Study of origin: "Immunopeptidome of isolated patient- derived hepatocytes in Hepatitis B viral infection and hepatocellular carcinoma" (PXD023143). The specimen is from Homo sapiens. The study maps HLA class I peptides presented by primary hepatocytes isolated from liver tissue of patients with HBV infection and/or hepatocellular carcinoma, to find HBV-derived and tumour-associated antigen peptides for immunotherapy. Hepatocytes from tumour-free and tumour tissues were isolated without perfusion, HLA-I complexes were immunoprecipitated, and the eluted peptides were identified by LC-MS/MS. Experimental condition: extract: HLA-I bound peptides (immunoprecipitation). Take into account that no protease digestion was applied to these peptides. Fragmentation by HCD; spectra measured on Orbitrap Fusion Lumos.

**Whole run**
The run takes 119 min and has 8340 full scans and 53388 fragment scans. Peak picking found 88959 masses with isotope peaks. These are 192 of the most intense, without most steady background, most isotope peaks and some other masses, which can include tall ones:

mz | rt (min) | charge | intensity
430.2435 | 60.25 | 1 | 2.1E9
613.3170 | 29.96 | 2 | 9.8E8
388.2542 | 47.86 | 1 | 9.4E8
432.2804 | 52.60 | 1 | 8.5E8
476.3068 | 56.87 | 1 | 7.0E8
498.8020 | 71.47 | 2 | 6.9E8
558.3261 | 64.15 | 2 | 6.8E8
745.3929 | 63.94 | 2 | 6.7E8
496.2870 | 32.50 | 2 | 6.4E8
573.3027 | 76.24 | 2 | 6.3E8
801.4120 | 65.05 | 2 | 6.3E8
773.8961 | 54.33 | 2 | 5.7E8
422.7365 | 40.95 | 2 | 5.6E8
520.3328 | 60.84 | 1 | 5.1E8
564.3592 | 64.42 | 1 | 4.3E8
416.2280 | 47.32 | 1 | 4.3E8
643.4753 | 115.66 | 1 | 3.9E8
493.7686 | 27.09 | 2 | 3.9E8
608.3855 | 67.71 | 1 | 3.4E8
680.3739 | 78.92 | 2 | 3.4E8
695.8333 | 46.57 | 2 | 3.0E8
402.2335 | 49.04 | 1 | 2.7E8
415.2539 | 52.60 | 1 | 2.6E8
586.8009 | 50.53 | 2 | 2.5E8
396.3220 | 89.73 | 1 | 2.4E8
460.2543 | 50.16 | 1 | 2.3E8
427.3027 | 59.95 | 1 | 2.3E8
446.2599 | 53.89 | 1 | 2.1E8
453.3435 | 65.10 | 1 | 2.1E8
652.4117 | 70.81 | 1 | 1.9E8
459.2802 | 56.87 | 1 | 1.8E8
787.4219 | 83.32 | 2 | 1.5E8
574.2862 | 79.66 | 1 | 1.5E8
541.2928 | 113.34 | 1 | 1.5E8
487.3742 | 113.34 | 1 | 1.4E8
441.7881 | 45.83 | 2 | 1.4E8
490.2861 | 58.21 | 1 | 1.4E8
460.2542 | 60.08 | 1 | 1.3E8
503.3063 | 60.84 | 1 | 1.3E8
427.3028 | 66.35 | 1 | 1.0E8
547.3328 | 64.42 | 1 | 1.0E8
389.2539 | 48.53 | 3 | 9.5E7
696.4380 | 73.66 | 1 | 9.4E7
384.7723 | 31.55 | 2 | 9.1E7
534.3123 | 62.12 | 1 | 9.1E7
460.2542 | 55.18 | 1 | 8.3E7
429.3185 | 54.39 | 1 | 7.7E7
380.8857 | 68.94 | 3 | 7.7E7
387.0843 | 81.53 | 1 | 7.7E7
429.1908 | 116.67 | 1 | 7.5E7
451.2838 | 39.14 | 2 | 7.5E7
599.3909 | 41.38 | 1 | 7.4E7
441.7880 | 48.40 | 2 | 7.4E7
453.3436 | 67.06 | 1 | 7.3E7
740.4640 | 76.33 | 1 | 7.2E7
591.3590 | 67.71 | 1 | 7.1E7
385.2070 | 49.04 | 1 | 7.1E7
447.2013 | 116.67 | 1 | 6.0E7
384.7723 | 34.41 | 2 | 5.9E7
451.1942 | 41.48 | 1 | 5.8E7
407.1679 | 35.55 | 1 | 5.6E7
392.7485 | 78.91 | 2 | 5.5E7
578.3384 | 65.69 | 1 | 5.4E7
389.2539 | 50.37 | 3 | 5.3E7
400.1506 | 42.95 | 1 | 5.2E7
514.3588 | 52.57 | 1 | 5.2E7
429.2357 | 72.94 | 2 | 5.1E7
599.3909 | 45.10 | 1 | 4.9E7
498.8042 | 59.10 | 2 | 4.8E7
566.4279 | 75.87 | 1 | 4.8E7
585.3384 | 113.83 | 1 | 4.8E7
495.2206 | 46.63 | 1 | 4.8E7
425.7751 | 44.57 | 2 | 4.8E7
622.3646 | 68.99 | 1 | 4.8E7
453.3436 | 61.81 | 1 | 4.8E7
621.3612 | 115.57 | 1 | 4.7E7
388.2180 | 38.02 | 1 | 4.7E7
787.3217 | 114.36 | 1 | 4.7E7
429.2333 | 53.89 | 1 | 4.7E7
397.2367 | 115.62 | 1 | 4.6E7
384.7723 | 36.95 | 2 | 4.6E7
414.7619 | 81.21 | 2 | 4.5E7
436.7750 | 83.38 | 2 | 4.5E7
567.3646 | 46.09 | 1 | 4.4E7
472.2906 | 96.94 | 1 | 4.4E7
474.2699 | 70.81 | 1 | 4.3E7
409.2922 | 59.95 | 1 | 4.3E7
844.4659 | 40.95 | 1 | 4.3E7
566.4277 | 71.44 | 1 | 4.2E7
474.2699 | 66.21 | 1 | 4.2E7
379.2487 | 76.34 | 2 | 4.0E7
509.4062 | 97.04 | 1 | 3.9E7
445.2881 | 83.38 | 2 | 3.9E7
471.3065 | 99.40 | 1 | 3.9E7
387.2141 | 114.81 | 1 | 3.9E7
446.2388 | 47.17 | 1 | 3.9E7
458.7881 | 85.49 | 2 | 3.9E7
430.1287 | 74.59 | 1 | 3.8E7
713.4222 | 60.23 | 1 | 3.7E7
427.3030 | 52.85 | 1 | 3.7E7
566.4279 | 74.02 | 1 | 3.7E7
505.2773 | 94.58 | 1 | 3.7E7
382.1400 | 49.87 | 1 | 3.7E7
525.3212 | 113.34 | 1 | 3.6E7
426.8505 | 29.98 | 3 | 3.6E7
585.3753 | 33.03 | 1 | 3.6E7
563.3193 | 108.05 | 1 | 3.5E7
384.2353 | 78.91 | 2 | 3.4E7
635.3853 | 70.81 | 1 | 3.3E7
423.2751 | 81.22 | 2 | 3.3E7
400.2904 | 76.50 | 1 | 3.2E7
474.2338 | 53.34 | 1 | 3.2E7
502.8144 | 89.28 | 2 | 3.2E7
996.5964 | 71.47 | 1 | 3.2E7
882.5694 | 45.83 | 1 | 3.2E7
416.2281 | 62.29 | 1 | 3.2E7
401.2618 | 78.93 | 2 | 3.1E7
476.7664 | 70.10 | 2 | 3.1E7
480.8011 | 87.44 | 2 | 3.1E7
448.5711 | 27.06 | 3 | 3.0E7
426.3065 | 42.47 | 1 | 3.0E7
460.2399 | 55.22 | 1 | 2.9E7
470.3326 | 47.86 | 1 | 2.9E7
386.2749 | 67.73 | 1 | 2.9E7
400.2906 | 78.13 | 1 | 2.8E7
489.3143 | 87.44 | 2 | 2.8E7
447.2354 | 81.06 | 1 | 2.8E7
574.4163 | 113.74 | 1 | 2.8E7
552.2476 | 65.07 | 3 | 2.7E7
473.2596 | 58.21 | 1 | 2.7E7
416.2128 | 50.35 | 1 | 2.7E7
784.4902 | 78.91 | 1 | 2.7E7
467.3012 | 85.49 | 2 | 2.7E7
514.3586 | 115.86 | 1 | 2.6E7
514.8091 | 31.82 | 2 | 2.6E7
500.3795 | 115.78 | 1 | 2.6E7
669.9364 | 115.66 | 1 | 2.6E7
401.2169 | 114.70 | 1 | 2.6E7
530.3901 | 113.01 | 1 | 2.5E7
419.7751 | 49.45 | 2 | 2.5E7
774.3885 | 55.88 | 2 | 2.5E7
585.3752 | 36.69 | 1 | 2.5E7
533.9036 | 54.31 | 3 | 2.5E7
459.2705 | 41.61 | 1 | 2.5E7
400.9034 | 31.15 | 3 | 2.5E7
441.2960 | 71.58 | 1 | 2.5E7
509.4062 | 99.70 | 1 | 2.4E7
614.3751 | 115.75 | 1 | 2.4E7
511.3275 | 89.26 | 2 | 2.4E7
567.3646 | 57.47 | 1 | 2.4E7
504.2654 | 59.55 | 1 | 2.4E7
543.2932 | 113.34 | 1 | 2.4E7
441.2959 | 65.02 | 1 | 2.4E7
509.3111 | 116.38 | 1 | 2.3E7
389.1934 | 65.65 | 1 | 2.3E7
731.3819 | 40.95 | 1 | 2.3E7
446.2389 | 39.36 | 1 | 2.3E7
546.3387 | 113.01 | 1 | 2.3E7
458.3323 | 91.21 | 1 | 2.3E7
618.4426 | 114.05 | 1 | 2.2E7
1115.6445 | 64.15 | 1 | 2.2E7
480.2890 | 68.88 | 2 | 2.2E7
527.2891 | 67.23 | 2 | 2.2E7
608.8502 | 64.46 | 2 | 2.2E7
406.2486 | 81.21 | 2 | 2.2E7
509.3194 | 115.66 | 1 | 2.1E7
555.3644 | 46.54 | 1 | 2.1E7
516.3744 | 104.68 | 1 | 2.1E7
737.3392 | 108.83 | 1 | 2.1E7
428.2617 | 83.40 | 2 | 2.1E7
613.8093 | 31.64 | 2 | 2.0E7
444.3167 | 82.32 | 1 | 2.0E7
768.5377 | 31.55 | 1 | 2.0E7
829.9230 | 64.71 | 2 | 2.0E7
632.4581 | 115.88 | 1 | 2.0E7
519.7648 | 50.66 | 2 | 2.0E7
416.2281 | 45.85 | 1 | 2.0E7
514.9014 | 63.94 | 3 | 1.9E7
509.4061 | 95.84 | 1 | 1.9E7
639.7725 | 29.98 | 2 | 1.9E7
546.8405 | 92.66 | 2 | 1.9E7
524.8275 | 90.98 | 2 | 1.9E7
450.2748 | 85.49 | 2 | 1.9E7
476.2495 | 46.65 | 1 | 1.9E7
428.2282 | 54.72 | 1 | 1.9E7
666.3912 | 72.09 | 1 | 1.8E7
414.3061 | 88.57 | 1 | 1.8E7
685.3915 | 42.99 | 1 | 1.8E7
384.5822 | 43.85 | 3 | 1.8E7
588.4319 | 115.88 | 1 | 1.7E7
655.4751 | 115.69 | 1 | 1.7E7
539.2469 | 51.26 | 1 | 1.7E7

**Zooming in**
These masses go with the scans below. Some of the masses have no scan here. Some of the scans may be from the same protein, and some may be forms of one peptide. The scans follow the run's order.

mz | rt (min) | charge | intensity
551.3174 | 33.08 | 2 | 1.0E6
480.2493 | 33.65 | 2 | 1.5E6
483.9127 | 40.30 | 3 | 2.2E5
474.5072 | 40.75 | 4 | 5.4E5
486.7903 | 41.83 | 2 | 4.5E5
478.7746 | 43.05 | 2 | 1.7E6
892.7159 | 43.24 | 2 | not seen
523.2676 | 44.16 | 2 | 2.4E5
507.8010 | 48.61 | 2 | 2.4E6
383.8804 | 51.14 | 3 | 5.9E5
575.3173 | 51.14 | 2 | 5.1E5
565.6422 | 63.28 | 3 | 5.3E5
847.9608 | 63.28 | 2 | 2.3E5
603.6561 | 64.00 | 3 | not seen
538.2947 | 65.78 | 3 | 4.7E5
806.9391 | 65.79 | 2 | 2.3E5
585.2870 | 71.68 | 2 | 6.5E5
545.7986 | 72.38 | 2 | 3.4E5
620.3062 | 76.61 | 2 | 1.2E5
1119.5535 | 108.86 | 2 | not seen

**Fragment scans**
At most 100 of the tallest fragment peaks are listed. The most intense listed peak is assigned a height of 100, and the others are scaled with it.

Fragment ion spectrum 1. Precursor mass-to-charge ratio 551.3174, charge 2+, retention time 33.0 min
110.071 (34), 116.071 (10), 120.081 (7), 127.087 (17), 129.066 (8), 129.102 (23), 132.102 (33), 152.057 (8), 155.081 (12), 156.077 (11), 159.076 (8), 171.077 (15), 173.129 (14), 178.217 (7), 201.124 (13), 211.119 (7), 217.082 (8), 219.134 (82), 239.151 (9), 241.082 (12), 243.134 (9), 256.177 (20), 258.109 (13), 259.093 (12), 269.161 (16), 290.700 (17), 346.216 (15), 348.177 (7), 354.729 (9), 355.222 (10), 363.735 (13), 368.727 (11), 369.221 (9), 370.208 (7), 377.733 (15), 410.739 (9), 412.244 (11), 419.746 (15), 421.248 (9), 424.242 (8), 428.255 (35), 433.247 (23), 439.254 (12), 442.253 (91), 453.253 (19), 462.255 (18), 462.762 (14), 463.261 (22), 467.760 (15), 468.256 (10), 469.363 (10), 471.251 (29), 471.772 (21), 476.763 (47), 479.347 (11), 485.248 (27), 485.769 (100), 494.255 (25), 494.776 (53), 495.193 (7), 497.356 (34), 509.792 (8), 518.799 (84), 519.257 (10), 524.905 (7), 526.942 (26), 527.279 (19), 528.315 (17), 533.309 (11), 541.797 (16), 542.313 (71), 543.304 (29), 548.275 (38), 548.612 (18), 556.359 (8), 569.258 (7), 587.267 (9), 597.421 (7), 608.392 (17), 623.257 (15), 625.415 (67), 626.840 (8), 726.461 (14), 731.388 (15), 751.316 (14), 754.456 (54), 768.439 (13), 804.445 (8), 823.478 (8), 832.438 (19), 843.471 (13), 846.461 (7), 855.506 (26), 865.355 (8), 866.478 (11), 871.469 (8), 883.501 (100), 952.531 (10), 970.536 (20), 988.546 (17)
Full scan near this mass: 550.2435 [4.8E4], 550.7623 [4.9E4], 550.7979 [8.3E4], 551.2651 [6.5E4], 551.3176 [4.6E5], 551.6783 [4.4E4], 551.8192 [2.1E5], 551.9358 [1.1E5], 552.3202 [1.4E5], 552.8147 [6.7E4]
Peak annotations: 132.102 = y1, 201.124 = y2-H2O, 217.082 = internal ES, 219.134 = y2, 239.151 = b2-NH3, 241.082 = internal EE-H2O, 256.177 = b2, 258.109 = internal QE, 259.093 = internal EE, 348.177 = y3, 368.727 = b6-H2O^2, 369.221 = b6-NH3^2, 377.733 = b6^2, 433.247 = b7-H2O^2, 442.253 = b7^2, 469.363 = a4, 476.763 = b8-H2O^2, 479.347 = b4-H2O, 485.769 = b8^2, 497.356 = b4, 542.313 = parent-H2O^2, 587.267 = y5-H2O, 597.421 = a5, 608.392 = b5-NH3, 625.415 = b5, 726.461 = a6, 754.456 = b6, 846.461 = y7, 855.506 = a7, 866.478 = b7-NH3, 883.501 = b7, 952.531 = b8-H2O, 970.536 = b8
Match: VRKIQEESL
Reliability: firm, 99%
Source protein: Eukaryotic translation initiation factor 3 subunit C-like protein (EIF3CL, B5ME19) (or a close relative)

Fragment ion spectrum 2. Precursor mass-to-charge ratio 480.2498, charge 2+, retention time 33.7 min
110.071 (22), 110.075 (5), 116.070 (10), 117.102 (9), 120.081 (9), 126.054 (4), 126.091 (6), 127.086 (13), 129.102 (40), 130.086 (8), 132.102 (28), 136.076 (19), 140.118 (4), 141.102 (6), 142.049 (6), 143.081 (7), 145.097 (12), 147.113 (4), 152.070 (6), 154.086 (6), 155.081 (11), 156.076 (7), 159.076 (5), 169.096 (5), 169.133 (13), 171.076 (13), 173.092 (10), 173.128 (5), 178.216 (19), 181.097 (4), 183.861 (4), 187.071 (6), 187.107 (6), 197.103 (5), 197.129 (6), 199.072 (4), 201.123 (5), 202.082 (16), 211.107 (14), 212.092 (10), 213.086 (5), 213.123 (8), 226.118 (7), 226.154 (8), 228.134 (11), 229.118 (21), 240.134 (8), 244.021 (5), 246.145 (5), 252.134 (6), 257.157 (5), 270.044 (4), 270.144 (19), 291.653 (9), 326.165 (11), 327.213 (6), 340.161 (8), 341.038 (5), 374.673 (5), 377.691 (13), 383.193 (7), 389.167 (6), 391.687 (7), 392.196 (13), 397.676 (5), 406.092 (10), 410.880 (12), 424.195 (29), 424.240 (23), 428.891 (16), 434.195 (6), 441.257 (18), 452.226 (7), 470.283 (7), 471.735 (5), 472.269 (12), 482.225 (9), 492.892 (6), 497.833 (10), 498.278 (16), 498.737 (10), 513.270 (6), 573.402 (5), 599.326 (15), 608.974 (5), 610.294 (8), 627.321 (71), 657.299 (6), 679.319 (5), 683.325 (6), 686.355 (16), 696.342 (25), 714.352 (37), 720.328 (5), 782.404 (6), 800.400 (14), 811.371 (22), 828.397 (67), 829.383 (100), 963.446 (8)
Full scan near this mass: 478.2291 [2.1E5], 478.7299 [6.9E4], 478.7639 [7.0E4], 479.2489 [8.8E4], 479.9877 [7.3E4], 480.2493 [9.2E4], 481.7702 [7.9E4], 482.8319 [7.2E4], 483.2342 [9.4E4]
Peak annotations: 132.102 = y1, 197.103 = b2-NH3, 228.134 = y2-H2O, 229.118 = y2-NH3, 246.145 = y2, 327.213 = b3, 441.257 = b4, 470.283 = a5, 471.735 = parent-NH3^2, 498.278 = b5, 599.326 = a6, 610.294 = b6-NH3, 627.321 = b6, 686.355 = a7, 696.342 = b7-H2O, 714.352 = b7, 800.400 = a8, 811.371 = b8-NH3, 828.397 = b8
Match: GRLNGESNL
Reliability: firm, 98%
Source protein: Apolipoprotein B-100 (APOB, P04114)

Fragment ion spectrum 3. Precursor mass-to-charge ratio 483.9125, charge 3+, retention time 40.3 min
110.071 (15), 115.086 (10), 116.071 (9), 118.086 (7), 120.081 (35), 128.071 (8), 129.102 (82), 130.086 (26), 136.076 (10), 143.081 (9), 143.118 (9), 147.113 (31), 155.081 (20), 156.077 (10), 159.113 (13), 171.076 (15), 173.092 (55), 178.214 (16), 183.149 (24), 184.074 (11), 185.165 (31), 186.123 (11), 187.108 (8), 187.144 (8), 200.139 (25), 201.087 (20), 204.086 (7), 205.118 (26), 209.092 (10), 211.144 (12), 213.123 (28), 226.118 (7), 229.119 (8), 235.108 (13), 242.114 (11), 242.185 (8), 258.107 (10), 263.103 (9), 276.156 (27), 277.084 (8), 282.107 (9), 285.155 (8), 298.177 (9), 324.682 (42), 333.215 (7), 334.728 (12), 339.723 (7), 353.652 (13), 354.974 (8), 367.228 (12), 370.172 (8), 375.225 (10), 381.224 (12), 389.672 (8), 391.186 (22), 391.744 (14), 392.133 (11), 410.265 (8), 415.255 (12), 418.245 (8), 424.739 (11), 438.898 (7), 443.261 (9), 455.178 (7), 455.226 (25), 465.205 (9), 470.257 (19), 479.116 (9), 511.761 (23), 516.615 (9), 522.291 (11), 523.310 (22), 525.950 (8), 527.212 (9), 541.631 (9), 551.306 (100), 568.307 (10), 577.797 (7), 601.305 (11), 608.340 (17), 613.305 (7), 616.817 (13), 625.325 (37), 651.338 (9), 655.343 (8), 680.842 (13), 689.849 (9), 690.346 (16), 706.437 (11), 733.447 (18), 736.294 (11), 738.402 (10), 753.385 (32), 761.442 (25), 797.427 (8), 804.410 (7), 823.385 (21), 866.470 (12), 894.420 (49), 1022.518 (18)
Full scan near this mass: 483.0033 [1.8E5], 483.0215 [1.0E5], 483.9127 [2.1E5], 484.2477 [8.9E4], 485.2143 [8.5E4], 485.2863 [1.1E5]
Peak annotations: 120.081 = F immonium, 129.102 = y1-H2O, 130.086 = y1-NH3, 147.113 = y1, 173.092 = a2, 201.087 = b2, 276.156 = y2, 375.225 = y3, 511.761 = y9^2, 522.291 = y4, 568.307 = y10^2, 616.817 = y11-NH3^2, 625.325 = y11^2, 651.338 = y5, 680.842 = y12-H2O^2, 689.849 = y12^2, 823.385 = y7, 894.420 = y8, 1022.518 = y9
Match: AENLKAGDEFVEK
Reliability: firm, 99%
Source protein: Hydroxyacyl-coenzyme A dehydrogenase, mitochondrial (HADH, Q16836)

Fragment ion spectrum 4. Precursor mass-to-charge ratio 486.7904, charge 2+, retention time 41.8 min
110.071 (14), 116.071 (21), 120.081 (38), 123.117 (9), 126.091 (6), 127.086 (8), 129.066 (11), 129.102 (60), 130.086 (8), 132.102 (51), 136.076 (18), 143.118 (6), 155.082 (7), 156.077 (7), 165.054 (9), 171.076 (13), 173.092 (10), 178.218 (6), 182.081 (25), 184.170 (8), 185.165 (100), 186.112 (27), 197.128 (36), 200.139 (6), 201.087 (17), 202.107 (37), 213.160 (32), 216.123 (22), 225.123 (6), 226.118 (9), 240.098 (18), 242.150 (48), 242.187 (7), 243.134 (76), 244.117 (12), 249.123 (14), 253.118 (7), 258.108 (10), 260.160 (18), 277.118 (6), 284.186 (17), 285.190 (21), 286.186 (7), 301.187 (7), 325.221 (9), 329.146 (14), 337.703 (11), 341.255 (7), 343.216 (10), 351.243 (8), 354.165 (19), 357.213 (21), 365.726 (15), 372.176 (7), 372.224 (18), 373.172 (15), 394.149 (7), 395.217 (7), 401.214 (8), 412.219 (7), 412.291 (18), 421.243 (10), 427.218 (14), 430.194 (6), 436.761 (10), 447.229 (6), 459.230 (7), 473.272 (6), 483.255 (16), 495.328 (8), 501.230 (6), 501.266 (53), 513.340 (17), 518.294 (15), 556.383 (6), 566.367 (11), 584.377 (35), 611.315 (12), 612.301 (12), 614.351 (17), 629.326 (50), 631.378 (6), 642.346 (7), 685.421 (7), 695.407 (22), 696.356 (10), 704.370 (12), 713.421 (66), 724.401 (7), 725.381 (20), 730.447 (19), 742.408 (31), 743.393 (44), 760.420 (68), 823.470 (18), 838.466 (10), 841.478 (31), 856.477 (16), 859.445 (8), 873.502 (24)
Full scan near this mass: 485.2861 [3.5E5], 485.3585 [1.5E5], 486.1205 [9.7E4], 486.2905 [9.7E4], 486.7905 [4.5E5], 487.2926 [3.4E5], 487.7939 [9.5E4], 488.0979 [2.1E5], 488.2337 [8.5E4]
Peak annotations: 132.102 = y1, 185.165 = a2, 213.160 = b2, 242.150 = y2-H2O, 243.134 = y2-NH3, 260.160 = y2, 301.187 = internal KAT, 329.146 = internal AEQ, 341.255 = b3, 357.213 = b7^2, 372.176 = y3-NH3, 372.224 = internal KATA, 373.172 = internal ATAE, 412.291 = b4, 421.243 = b8^2, 430.194 = internal TAEQ, 495.328 = b5-H2O, 513.340 = b5, 556.383 = a6, 566.367 = b6-H2O, 584.377 = b6, 685.421 = a7, 695.407 = b7-H2O, 713.421 = b7, 742.408 = y7-H2O, 743.393 = y7-NH3, 760.420 = y7, 823.470 = b8-H2O, 841.478 = b8, 856.477 = y8-NH3, 873.502 = y8
Match: VLKATAEQI
Reliability: firm, 99%
Source protein: 2,4-dienoyl-CoA reductase [(3E)-enoyl-CoA-producing], mitochondrial (DECR1, Q16698)

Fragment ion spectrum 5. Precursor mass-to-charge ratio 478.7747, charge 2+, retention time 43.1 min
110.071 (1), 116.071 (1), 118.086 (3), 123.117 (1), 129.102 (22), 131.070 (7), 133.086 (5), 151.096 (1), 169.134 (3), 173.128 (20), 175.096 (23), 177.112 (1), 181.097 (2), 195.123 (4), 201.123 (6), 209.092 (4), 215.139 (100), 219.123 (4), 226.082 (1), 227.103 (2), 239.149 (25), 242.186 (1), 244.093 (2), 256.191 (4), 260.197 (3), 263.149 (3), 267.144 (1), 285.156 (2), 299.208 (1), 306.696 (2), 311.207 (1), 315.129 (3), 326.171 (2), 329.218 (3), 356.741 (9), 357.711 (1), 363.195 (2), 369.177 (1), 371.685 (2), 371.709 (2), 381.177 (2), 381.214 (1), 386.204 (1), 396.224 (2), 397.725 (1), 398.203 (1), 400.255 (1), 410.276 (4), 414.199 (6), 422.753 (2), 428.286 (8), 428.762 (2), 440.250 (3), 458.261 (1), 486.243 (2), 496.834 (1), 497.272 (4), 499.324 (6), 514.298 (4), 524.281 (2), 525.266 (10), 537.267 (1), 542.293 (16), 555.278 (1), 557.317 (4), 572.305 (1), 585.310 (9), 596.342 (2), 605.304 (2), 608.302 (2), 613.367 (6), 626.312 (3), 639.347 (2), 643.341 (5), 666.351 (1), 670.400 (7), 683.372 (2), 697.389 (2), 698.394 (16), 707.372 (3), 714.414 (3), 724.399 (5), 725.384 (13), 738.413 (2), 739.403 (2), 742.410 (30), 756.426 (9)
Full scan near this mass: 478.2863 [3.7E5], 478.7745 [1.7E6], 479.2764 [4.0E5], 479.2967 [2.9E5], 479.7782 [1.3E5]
Peak annotations: 118.086 = y1, 173.128 = a2, 201.123 = b2, 209.092 = internal EP-H2O, 215.139 = y2, 226.082 = internal NE-H2O, 227.103 = internal EP, 242.186 = internal LK, 244.093 = internal NE, 285.156 = internal VAN, 299.208 = internal KVA, 311.207 = b3-H2O, 315.129 = internal ANE, 326.171 = y3-H2O, 329.218 = b3, 363.195 = b7-NH3^2, 371.709 = b7^2, 410.276 = b4-H2O, 414.199 = internal VANE, 428.286 = b4, 499.324 = b5, 596.342 = b6-NH3, 613.367 = b6, 714.414 = a7, 724.399 = b7-H2O, 725.384 = b7-NH3, 738.413 = y7-H2O, 739.403 = y7-NH3, 742.410 = b7, 756.426 = y7
Match: SLKVANEPV
Reliability: firm, 99%
Source protein: Delta-1-pyrroline-5-carboxylate dehydrogenase, mitochondrial (ALDH4A1, P30038)

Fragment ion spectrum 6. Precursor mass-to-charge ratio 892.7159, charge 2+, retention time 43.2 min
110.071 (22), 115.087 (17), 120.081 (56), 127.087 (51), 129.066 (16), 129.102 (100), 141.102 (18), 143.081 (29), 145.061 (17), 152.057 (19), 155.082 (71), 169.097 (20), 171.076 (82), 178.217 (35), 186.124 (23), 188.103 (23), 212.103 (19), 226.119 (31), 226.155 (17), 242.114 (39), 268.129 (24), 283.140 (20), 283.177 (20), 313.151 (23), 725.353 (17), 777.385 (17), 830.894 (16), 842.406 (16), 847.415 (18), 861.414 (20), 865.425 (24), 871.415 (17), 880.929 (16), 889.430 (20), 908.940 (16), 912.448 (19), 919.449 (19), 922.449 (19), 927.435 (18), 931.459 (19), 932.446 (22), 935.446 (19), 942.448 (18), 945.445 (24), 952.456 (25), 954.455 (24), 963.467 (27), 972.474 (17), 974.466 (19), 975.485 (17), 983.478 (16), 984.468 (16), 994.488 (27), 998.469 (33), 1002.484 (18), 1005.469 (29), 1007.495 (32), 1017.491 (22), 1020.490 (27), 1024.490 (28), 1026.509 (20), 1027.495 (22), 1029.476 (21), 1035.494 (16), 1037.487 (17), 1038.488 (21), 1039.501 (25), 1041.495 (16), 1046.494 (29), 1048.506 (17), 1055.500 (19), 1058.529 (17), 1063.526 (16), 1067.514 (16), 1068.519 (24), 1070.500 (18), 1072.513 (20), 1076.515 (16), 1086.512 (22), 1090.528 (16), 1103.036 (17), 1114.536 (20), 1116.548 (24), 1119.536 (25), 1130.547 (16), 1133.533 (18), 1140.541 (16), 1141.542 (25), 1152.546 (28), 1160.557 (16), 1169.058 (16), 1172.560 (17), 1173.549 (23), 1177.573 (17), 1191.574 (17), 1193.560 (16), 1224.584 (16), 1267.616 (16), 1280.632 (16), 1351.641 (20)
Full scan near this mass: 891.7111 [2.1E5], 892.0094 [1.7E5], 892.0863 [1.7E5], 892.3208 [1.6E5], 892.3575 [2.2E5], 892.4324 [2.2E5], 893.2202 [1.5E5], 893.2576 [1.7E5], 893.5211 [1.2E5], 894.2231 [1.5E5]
Peak annotations: none
Match: no peptide assigned

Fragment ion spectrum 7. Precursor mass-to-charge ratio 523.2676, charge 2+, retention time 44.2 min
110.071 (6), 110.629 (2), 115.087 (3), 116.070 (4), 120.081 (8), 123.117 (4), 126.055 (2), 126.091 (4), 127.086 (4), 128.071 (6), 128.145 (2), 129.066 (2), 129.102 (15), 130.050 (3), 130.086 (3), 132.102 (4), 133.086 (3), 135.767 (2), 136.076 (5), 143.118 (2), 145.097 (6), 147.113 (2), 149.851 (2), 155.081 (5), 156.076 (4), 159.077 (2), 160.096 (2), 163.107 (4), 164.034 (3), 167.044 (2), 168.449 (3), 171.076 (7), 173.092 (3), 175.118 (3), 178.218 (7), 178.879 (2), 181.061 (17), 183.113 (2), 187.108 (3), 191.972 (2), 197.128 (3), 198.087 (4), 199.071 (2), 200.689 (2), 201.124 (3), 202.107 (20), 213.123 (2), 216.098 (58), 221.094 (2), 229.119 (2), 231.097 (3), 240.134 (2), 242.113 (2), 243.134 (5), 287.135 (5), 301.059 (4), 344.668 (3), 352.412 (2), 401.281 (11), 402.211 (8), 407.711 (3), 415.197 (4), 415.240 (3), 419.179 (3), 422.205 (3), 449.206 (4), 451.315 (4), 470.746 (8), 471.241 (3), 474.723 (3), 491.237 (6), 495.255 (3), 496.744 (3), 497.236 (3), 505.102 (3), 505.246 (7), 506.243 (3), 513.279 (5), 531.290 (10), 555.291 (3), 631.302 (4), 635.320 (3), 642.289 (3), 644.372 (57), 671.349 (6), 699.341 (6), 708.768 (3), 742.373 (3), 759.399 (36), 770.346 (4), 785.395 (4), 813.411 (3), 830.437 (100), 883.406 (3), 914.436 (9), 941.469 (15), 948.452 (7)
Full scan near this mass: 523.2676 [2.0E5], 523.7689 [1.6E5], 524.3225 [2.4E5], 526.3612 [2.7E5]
Peak annotations: 132.102 = y1, 198.087 = b2-H2O, 199.071 = b2-NH3, 201.124 = internal DL-CO, 216.098 = b2, 229.119 = internal DL, 243.134 = y2-H2O, 287.135 = b3, 449.206 = b8-NH3^2, 470.746 = y8-H2O^2, 471.241 = y8-NH3^2, 497.236 = b5-H2O, 513.279 = y4-H2O, 531.290 = y4, 644.372 = y5, 671.349 = b6, 742.373 = y6-NH3, 759.399 = y6, 785.395 = b7, 813.411 = y7-NH3, 830.437 = y7, 914.436 = b8, 941.469 = y8-NH3
Match: SQADLRNEI
Reliability: firm, 99%
Source protein: Apolipoprotein B-100 (APOB, P04114)

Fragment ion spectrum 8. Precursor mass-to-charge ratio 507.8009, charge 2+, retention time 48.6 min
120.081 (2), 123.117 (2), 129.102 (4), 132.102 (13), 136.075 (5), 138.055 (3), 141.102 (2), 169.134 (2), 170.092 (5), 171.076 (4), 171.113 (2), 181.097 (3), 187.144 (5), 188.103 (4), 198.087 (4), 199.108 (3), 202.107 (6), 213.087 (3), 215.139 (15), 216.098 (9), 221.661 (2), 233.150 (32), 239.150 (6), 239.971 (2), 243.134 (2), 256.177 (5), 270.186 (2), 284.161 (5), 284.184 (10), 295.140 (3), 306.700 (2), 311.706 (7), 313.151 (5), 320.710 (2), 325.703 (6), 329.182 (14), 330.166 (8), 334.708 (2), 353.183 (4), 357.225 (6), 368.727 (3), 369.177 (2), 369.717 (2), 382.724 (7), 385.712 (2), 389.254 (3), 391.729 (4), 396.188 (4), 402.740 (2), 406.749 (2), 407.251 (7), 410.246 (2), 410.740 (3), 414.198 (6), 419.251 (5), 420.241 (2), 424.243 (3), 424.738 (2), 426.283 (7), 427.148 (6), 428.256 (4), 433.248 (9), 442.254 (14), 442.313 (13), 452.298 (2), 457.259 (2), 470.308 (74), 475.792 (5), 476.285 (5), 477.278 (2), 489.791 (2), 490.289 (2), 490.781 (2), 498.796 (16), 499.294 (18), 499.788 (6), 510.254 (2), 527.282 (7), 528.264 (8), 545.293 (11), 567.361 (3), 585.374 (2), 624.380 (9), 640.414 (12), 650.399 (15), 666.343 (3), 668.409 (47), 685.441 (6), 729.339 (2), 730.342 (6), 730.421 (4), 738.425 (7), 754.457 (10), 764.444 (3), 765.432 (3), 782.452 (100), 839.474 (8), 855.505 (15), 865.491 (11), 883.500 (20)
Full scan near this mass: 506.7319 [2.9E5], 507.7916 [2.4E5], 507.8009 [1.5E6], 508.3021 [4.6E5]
Peak annotations: 132.102 = y1, 171.113 = internal PT-CO, 181.097 = internal PT-H2O, 188.103 = internal TN-CO, 198.087 = internal TN-H2O, 199.108 = internal PT, 215.139 = y2-H2O, 216.098 = internal TN, 233.150 = y2, 239.150 = b2-NH3, 256.177 = b2, 284.184 = b5^2, 295.140 = internal PTN-H2O, 313.151 = internal PTN, 325.703 = b6-H2O^2, 329.182 = y3-H2O, 330.166 = y3-NH3, 334.708 = b6^2, 357.225 = b3, 382.724 = b7-H2O^2, 391.729 = b7^2, 414.198 = internal PTNT, 433.248 = b8-H2O^2, 442.254 = b8^2, 442.313 = a4, 452.298 = b4-H2O, 470.308 = b4, 498.796 = parent-H2O^2, 499.294 = parent-H2O^2 isotope, 527.282 = y5-H2O, 528.264 = y5-NH3, 545.293 = y5, 567.361 = b5, 640.414 = a6, 650.399 = b6-H2O, 668.409 = b6, 754.457 = a7, 764.444 = b7-H2O, 765.432 = b7-NH3, 782.452 = b7, 855.505 = a8, 865.491 = b8-H2O, 883.500 = b8
Match: VRTLPTNTL
Reliability: firm, 99%
Source protein: Long-chain-fatty-acid--CoA ligase 1 (ACSL1, P33121)

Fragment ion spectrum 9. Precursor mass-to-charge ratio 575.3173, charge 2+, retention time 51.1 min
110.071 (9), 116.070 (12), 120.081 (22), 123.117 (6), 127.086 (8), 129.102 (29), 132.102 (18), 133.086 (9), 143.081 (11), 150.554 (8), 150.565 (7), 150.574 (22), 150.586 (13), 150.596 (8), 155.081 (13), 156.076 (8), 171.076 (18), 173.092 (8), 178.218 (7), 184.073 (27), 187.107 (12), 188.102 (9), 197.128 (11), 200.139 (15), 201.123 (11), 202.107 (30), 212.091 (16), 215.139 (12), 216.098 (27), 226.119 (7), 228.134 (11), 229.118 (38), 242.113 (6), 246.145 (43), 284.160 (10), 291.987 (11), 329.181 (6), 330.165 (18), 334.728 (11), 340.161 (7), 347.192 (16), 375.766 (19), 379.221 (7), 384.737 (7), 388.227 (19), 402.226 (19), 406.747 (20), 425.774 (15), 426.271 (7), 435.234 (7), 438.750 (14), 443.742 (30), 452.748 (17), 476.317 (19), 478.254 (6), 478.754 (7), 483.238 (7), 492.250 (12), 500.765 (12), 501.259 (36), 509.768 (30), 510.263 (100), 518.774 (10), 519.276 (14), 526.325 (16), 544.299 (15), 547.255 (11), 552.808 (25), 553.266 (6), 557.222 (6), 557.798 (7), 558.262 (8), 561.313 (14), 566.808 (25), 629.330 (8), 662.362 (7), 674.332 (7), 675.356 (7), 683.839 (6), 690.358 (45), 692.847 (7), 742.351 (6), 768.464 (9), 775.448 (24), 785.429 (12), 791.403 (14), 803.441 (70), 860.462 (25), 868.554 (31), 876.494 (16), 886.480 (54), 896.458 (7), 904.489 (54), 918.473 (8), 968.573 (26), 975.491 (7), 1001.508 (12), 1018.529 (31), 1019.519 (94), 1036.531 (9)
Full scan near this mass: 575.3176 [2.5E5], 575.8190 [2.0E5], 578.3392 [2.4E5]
Peak annotations: 120.081 = F immonium, 132.102 = y1, 228.134 = y2-H2O, 229.118 = y2-NH3, 246.145 = y2, 329.181 = y3-H2O, 330.165 = y3-NH3, 347.192 = y3, 402.226 = b6^2, 443.742 = b7-H2O^2, 452.748 = b7^2, 500.765 = b8-H2O^2, 501.259 = b8-NH3^2, 509.768 = b8^2, 561.313 = b4, 566.808 = parent-NH3^2, 662.362 = a5, 690.358 = b5, 775.448 = a6, 785.429 = b6-H2O, 803.441 = b6, 876.494 = a7, 886.480 = b7-H2O, 904.489 = b7, 1001.508 = b8-NH3, 1018.529 = b8
Match: KRFEELTNL
Reliability: firm, 98%
Source protein: Eukaryotic translation initiation factor 3 subunit C-like protein (EIF3CL, B5ME19) (or a close relative)

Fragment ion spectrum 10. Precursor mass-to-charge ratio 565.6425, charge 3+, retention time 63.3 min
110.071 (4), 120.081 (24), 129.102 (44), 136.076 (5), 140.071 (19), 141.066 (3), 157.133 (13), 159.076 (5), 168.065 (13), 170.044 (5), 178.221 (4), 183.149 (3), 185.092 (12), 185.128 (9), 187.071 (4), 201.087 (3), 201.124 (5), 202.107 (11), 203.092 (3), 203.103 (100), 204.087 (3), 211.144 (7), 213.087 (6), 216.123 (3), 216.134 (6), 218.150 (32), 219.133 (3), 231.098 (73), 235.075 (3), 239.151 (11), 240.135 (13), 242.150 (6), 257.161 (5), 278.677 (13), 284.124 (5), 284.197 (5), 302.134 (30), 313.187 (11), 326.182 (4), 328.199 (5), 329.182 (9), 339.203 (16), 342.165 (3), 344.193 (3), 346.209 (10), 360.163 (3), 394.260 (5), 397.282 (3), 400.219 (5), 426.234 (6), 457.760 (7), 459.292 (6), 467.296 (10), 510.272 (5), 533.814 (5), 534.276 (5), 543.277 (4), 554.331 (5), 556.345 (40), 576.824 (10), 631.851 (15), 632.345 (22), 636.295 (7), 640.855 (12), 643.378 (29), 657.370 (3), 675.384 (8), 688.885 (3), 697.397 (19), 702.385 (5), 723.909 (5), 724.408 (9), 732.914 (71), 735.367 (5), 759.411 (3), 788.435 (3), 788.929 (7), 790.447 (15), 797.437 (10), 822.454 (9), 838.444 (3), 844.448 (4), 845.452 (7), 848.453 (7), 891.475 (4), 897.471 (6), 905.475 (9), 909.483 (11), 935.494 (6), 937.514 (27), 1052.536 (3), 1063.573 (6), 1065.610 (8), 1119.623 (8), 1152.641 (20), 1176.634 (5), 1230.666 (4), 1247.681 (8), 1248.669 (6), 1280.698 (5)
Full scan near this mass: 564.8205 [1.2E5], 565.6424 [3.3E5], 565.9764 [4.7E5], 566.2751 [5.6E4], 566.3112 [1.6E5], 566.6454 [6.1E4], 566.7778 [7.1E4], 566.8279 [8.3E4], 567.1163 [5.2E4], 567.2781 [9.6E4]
Peak annotations: 120.081 = F immonium, 157.133 = internal AL-CO, 183.149 = internal PL-CO, 185.092 = internal SP, 185.128 = internal AL, 201.087 = internal EA, 201.124 = y2-NH3, 203.103 = a2, 211.144 = internal PL, 213.087 = b2-H2O, 216.134 = internal SK, 218.150 = y2, 231.098 = b2, 242.150 = internal LQ, 257.161 = internal QK, 278.677 = y5^2, 284.124 = b3-H2O, 302.134 = b3, 313.187 = y6-H2O^2, 326.182 = internal QSK-H2O, 328.199 = y3-H2O, 329.182 = y3-NH3, 339.203 = internal PLQ, 344.193 = internal QSK, 346.209 = y3, 400.219 = internal ALQS, 426.234 = internal SPLQ, 459.292 = y4, 467.296 = internal PLQK, 510.272 = internal SKFF, 543.277 = b5, 556.345 = y5, 576.824 = y10^2, 631.851 = y11-H2O^2, 632.345 = y11-NH3^2, 640.855 = y11^2, 643.378 = y6, 688.885 = y12-NH3^2, 697.397 = y12^2, 723.909 = y13-H2O^2, 724.408 = y13-NH3^2, 732.914 = y13^2, 788.435 = y14-H2O^2, 788.929 = y14-NH3^2, 790.447 = y7, 797.437 = y14^2, 905.475 = b8, 937.514 = y8, 1052.536 = b9, 1065.610 = y9, 1152.641 = y10, 1280.698 = y11
Match: TEALQSKFFSPLQKA
Reliability: firm, 99%
Source protein: 2,4-dienoyl-CoA reductase [(3E)-enoyl-CoA-producing], mitochondrial (DECR1, Q16698)

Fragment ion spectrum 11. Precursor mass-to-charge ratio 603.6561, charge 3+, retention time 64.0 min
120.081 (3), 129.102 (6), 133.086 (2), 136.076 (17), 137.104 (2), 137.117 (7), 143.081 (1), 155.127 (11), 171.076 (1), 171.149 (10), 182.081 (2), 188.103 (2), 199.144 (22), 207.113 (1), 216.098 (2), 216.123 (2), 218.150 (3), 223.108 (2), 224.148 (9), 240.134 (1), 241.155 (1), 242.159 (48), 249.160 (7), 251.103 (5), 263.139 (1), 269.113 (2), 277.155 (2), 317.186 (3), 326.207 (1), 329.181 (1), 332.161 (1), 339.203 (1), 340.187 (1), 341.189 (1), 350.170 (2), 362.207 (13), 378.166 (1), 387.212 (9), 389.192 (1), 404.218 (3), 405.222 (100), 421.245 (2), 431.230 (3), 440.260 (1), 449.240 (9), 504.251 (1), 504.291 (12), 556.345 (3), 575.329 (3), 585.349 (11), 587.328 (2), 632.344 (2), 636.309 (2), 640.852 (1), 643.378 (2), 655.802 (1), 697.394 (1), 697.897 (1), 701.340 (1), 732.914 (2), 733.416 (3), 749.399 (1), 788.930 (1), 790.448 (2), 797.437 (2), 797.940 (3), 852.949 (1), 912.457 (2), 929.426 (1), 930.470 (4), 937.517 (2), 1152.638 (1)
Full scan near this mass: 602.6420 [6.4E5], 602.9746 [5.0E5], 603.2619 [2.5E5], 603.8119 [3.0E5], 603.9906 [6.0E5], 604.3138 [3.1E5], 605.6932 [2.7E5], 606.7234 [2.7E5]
Against scan 10, the neutral mass is about 114.04 Da heavier. Recurring here: that scan's y6, y7, y8, y10, y11^2, y12^2, y13^2 and y14^2.
Peak annotations: 120.081 = F immonium, 188.103 = a2, 216.098 = b2, 218.150 = y2, 329.181 = y3-NH3, 387.212 = y7-NH3^2, 556.345 = y5, 632.344 = y11-NH3^2, 640.852 = y11^2, 643.378 = y6, 697.394 = y12^2, 697.897 = y12^2 isotope, 732.914 = y13^2, 733.416 = y13^2 isotope, 788.930 = y14-NH3^2, 790.448 = y7, 797.437 = y14^2, 797.940 = y14^2 isotope, 937.517 = y8, 1152.638 = y10
Match: NTEALQSKFFSPLQKA
Reliability: good, 90%
Source protein: 2,4-dienoyl-CoA reductase [(3E)-enoyl-CoA-producing], mitochondrial (DECR1, Q16698)

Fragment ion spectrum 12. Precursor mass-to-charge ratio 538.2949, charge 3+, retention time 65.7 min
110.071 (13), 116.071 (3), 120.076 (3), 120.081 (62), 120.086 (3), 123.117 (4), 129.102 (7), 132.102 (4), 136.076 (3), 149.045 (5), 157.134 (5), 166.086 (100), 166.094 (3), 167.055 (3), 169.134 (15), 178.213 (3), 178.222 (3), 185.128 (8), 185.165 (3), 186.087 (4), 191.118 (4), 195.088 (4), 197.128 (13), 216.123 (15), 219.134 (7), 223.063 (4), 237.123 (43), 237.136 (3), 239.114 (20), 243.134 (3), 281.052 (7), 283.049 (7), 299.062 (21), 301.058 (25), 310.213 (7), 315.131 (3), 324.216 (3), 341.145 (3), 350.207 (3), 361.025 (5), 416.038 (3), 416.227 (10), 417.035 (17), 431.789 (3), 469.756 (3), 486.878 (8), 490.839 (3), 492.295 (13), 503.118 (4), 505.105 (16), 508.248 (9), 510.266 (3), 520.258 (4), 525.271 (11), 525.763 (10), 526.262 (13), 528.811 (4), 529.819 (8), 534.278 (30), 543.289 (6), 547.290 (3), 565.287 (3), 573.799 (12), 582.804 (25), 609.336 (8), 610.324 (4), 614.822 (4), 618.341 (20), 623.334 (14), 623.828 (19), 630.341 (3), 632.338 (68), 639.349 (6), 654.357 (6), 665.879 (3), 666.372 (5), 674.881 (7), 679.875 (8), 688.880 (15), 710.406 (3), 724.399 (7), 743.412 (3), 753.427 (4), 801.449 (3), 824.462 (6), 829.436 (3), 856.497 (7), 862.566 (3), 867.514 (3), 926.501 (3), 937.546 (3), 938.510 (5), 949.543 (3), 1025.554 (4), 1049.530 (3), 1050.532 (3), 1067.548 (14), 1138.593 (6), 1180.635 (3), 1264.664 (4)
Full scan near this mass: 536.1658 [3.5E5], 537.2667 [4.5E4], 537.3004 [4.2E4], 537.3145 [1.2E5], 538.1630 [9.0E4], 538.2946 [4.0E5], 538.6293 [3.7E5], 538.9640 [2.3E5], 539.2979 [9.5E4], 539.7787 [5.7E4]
Peak annotations: 110.071 = H immonium, 120.081 = F immonium, 157.134 = internal LA-CO, 166.086 = y1, 169.134 = internal PV-CO, 185.128 = internal LA, 186.087 = internal AN, 197.128 = internal PV, 237.123 = y2, 239.114 = b2, 310.213 = internal PVL, 315.131 = internal ANE, 341.145 = internal NEP, 350.207 = y3, 469.756 = b9^2, 508.248 = b5-H2O, 525.271 = b10-H2O^2, 525.763 = b10-NH3^2, 526.262 = b5, 534.278 = b10^2, 573.799 = b11-H2O^2, 582.804 = b11^2, 623.334 = b12-H2O^2, 623.828 = b12-NH3^2, 632.338 = b12^2, 654.357 = b6, 679.875 = b13-H2O^2, 688.880 = b13^2, 724.399 = b14^2, 753.427 = b7, 824.462 = b8, 938.510 = b9, 1049.530 = b10-H2O, 1050.532 = b10-H2O isotope, 1067.548 = b10
Match: HTSSLKVANEPVLAF
Reliability: firm, 99%
Source protein: Delta-1-pyrroline-5-carboxylate dehydrogenase, mitochondrial (ALDH4A1, P30038)

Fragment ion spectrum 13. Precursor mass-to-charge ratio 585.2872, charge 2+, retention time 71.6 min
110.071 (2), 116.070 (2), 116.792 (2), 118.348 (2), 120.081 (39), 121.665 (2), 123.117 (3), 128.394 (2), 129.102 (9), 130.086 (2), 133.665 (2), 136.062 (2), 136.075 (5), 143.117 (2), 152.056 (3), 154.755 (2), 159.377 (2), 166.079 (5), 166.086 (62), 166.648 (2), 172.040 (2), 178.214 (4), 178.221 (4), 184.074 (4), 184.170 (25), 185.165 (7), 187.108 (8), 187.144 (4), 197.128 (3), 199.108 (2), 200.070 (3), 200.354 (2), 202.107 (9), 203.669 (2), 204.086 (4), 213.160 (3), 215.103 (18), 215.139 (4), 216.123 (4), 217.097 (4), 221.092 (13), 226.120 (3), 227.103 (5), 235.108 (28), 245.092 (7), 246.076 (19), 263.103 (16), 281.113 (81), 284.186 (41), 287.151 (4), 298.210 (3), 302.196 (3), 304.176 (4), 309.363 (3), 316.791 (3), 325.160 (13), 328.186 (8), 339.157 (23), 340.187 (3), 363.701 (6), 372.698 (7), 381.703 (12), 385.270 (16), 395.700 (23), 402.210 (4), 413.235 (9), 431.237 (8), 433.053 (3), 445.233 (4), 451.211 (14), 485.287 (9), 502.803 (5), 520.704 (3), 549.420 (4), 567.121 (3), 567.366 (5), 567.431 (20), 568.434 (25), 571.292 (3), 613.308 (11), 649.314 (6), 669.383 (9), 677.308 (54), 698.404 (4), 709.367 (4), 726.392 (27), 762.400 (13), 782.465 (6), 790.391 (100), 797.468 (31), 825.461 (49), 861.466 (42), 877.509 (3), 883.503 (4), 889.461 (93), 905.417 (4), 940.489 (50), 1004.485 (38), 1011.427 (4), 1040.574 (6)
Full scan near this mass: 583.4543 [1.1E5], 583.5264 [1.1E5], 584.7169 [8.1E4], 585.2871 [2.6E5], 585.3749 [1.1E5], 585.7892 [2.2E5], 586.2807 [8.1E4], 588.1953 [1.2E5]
Peak annotations: 120.081 = F immonium, 166.086 = y1, 185.165 = internal LV-CO, 187.108 = internal VD-CO, 199.108 = internal PE-CO, 213.160 = internal LV, 215.103 = internal VD, 227.103 = internal PE, 263.103 = y2-H2O, 281.113 = y2, 287.151 = b2-NH3, 304.176 = b2, 328.186 = internal LVD, 339.157 = b5^2, 340.187 = internal PEL, 395.700 = b6^2, 445.233 = b7^2, 451.211 = b3, 613.308 = b5-CH4SO, 649.314 = a5, 677.308 = b5, 726.392 = b6-CH4SO, 762.400 = a6, 790.391 = b6, 825.461 = b7-CH4SO, 861.466 = a7, 889.461 = b7, 940.489 = b8-CH4SO, 1004.485 = b8
Match: FRM(ox)PELVDF
Reliability: firm, 99%
Source protein: Long-chain-fatty-acid--CoA ligase 1 (ACSL1, P33121)

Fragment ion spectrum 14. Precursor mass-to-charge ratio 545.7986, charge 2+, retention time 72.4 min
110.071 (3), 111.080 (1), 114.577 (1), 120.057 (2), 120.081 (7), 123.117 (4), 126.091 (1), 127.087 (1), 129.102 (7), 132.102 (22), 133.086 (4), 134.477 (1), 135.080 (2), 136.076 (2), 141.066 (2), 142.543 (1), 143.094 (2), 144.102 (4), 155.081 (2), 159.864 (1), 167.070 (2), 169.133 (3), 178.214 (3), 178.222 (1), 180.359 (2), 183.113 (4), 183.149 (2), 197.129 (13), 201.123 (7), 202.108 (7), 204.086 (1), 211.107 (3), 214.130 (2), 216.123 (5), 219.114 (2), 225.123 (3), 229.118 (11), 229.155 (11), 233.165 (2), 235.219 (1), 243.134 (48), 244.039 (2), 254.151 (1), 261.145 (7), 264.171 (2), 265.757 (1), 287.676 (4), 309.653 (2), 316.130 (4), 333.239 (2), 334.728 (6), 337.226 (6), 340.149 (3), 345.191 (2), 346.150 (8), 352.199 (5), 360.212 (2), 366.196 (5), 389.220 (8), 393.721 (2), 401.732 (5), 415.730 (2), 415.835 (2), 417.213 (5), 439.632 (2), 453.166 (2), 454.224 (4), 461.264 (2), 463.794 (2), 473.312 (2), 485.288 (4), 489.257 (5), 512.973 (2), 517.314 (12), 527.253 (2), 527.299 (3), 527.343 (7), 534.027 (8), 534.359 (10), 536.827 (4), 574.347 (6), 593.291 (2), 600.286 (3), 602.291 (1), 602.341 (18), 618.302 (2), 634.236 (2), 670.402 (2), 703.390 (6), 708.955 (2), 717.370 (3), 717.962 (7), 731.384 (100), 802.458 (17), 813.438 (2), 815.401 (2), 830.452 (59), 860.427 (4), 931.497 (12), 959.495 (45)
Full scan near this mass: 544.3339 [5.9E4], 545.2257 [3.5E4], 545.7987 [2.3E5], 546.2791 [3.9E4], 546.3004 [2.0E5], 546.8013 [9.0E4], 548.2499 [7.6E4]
Peak annotations: 120.081 = F immonium, 132.102 = y1, 201.123 = internal EV-CO, 211.107 = internal EV-H2O, 214.130 = b2, 229.118 = internal EV, 243.134 = y2-H2O, 261.145 = y2, 360.212 = y3, 366.196 = b6^2, 389.220 = internal QFL, 415.730 = b7^2, 461.264 = a4, 489.257 = b4, 574.347 = a5, 602.341 = b5, 703.390 = a6, 731.384 = b6, 802.458 = a7, 830.452 = b7, 931.497 = a8, 959.495 = b8
Match: GRQFLEVEL
Reliability: firm, 99%
Source protein: Nuclear mitotic apparatus protein 1 (NUMA1, Q14980)

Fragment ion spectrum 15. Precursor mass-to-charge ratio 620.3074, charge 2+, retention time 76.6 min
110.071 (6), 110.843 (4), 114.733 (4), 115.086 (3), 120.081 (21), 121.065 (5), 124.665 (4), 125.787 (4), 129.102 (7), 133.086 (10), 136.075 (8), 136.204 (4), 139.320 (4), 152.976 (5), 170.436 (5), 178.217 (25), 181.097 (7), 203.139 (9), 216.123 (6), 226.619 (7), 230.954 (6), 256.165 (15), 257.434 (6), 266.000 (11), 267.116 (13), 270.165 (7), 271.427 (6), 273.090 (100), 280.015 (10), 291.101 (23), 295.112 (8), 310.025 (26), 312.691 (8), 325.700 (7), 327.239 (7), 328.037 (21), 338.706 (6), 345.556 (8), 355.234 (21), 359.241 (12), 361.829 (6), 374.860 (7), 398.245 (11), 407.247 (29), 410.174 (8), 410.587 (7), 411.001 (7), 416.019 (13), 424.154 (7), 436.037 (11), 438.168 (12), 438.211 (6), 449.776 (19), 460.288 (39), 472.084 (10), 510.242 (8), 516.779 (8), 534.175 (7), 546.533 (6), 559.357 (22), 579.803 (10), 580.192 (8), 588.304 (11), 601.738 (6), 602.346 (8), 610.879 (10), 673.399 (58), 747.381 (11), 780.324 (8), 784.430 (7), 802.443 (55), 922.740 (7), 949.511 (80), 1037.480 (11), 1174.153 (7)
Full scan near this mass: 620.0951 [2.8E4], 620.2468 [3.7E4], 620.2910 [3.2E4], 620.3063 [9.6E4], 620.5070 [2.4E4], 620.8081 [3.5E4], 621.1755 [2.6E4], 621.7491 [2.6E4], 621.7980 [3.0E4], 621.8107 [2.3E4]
Peak annotations: 120.081 = F immonium, 203.139 = y2, 267.116 = internal M(ox)F-CO, 273.090 = b2-H2O, 291.101 = b2, 295.112 = internal M(ox)F, 359.241 = y3, 410.174 = a3, 424.154 = internal M(ox)FE, 438.168 = b3, 460.288 = y4, 559.357 = y5, 588.304 = parent-CH4SO^2, 673.399 = y6, 780.324 = b6, 784.430 = y7-H2O, 802.443 = y7, 949.511 = y8, 1037.480 = b8
Match: (ac)-TM(ox)FENVTRAL
Reliability: firm, 99%
Source protein: Gasdermin-A (GSDMA, Q96QA5)

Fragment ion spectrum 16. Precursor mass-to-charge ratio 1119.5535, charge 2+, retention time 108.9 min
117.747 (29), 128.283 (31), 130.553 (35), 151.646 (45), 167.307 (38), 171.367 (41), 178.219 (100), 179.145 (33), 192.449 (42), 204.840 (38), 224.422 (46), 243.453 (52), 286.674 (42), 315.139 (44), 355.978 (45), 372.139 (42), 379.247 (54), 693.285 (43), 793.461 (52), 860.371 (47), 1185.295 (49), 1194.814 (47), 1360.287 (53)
Peak annotations: none
Match: no peptide assigned

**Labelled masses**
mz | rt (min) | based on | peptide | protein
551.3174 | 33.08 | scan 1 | VRKIQEESL | EIF3CL (or a close relative)
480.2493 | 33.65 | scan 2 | GRLNGESNL | APOB
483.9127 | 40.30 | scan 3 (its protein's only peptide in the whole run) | AENLKAGDEFVEK | HADH (rests on one peptide)
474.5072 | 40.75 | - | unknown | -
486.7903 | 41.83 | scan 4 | VLKATAEQI | DECR1
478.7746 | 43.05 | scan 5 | SLKVANEPV | ALDH4A1
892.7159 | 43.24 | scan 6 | unknown | -
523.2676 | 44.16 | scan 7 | SQADLRNEI | APOB
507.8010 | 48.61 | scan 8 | VRTLPTNTL | ACSL1
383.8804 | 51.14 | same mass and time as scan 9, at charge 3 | KRFEELTNL | EIF3CL (or a close relative)
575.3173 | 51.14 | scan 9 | KRFEELTNL | EIF3CL (or a close relative)
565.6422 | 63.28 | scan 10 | TEALQSKFFSPLQKA | DECR1
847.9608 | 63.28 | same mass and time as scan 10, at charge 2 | TEALQSKFFSPLQKA | DECR1
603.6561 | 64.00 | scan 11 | NTEALQSKFFSPLQKA | DECR1
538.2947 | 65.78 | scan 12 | HTSSLKVANEPVLAF | ALDH4A1
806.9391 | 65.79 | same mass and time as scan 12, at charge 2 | HTSSLKVANEPVLAF | ALDH4A1
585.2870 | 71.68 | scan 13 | FRM(ox)PELVDF | ACSL1
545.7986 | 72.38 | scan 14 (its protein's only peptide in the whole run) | GRQFLEVEL | NUMA1 (rests on one peptide)
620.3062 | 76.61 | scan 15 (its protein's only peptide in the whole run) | (ac)-TM(ox)FENVTRAL | GSDMA (rests on one peptide)
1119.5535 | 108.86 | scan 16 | unknown | -

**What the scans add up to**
- Scans 1 and 9: 2 peptides of Eukaryotic translation initiation factor 3 subunit C-like protein (EIF3CL, B5ME19). These scans cover residues 55-63 and 781-789 of its 914 residues. Each could also come from a close relative.
- Scans 2 and 7: 2 peptides of Apolipoprotein B-100 (APOB, P04114). These scans cover residues 1512-1520 and 2902-2910 of its 4563 residues.
- Scans 4, 10 and 11: 3 peptides of 2,4-dienoyl-CoA reductase [(3E)-enoyl-CoA-producing], mitochondrial (DECR1, Q16698). These scans cover residues 35-50 and 95-103 of its 335 residues.
- Scans 5 and 12: 2 peptides of Delta-1-pyrroline-5-carboxylate dehydrogenase, mitochondrial (ALDH4A1, P30038). These scans cover residues 26-40 of its 563 residues.
- Scans 8 and 13: 2 peptides of Long-chain-fatty-acid--CoA ligase 1 (ACSL1, P33121). These scans cover residues 10-18 and 22-30 of its 698 residues.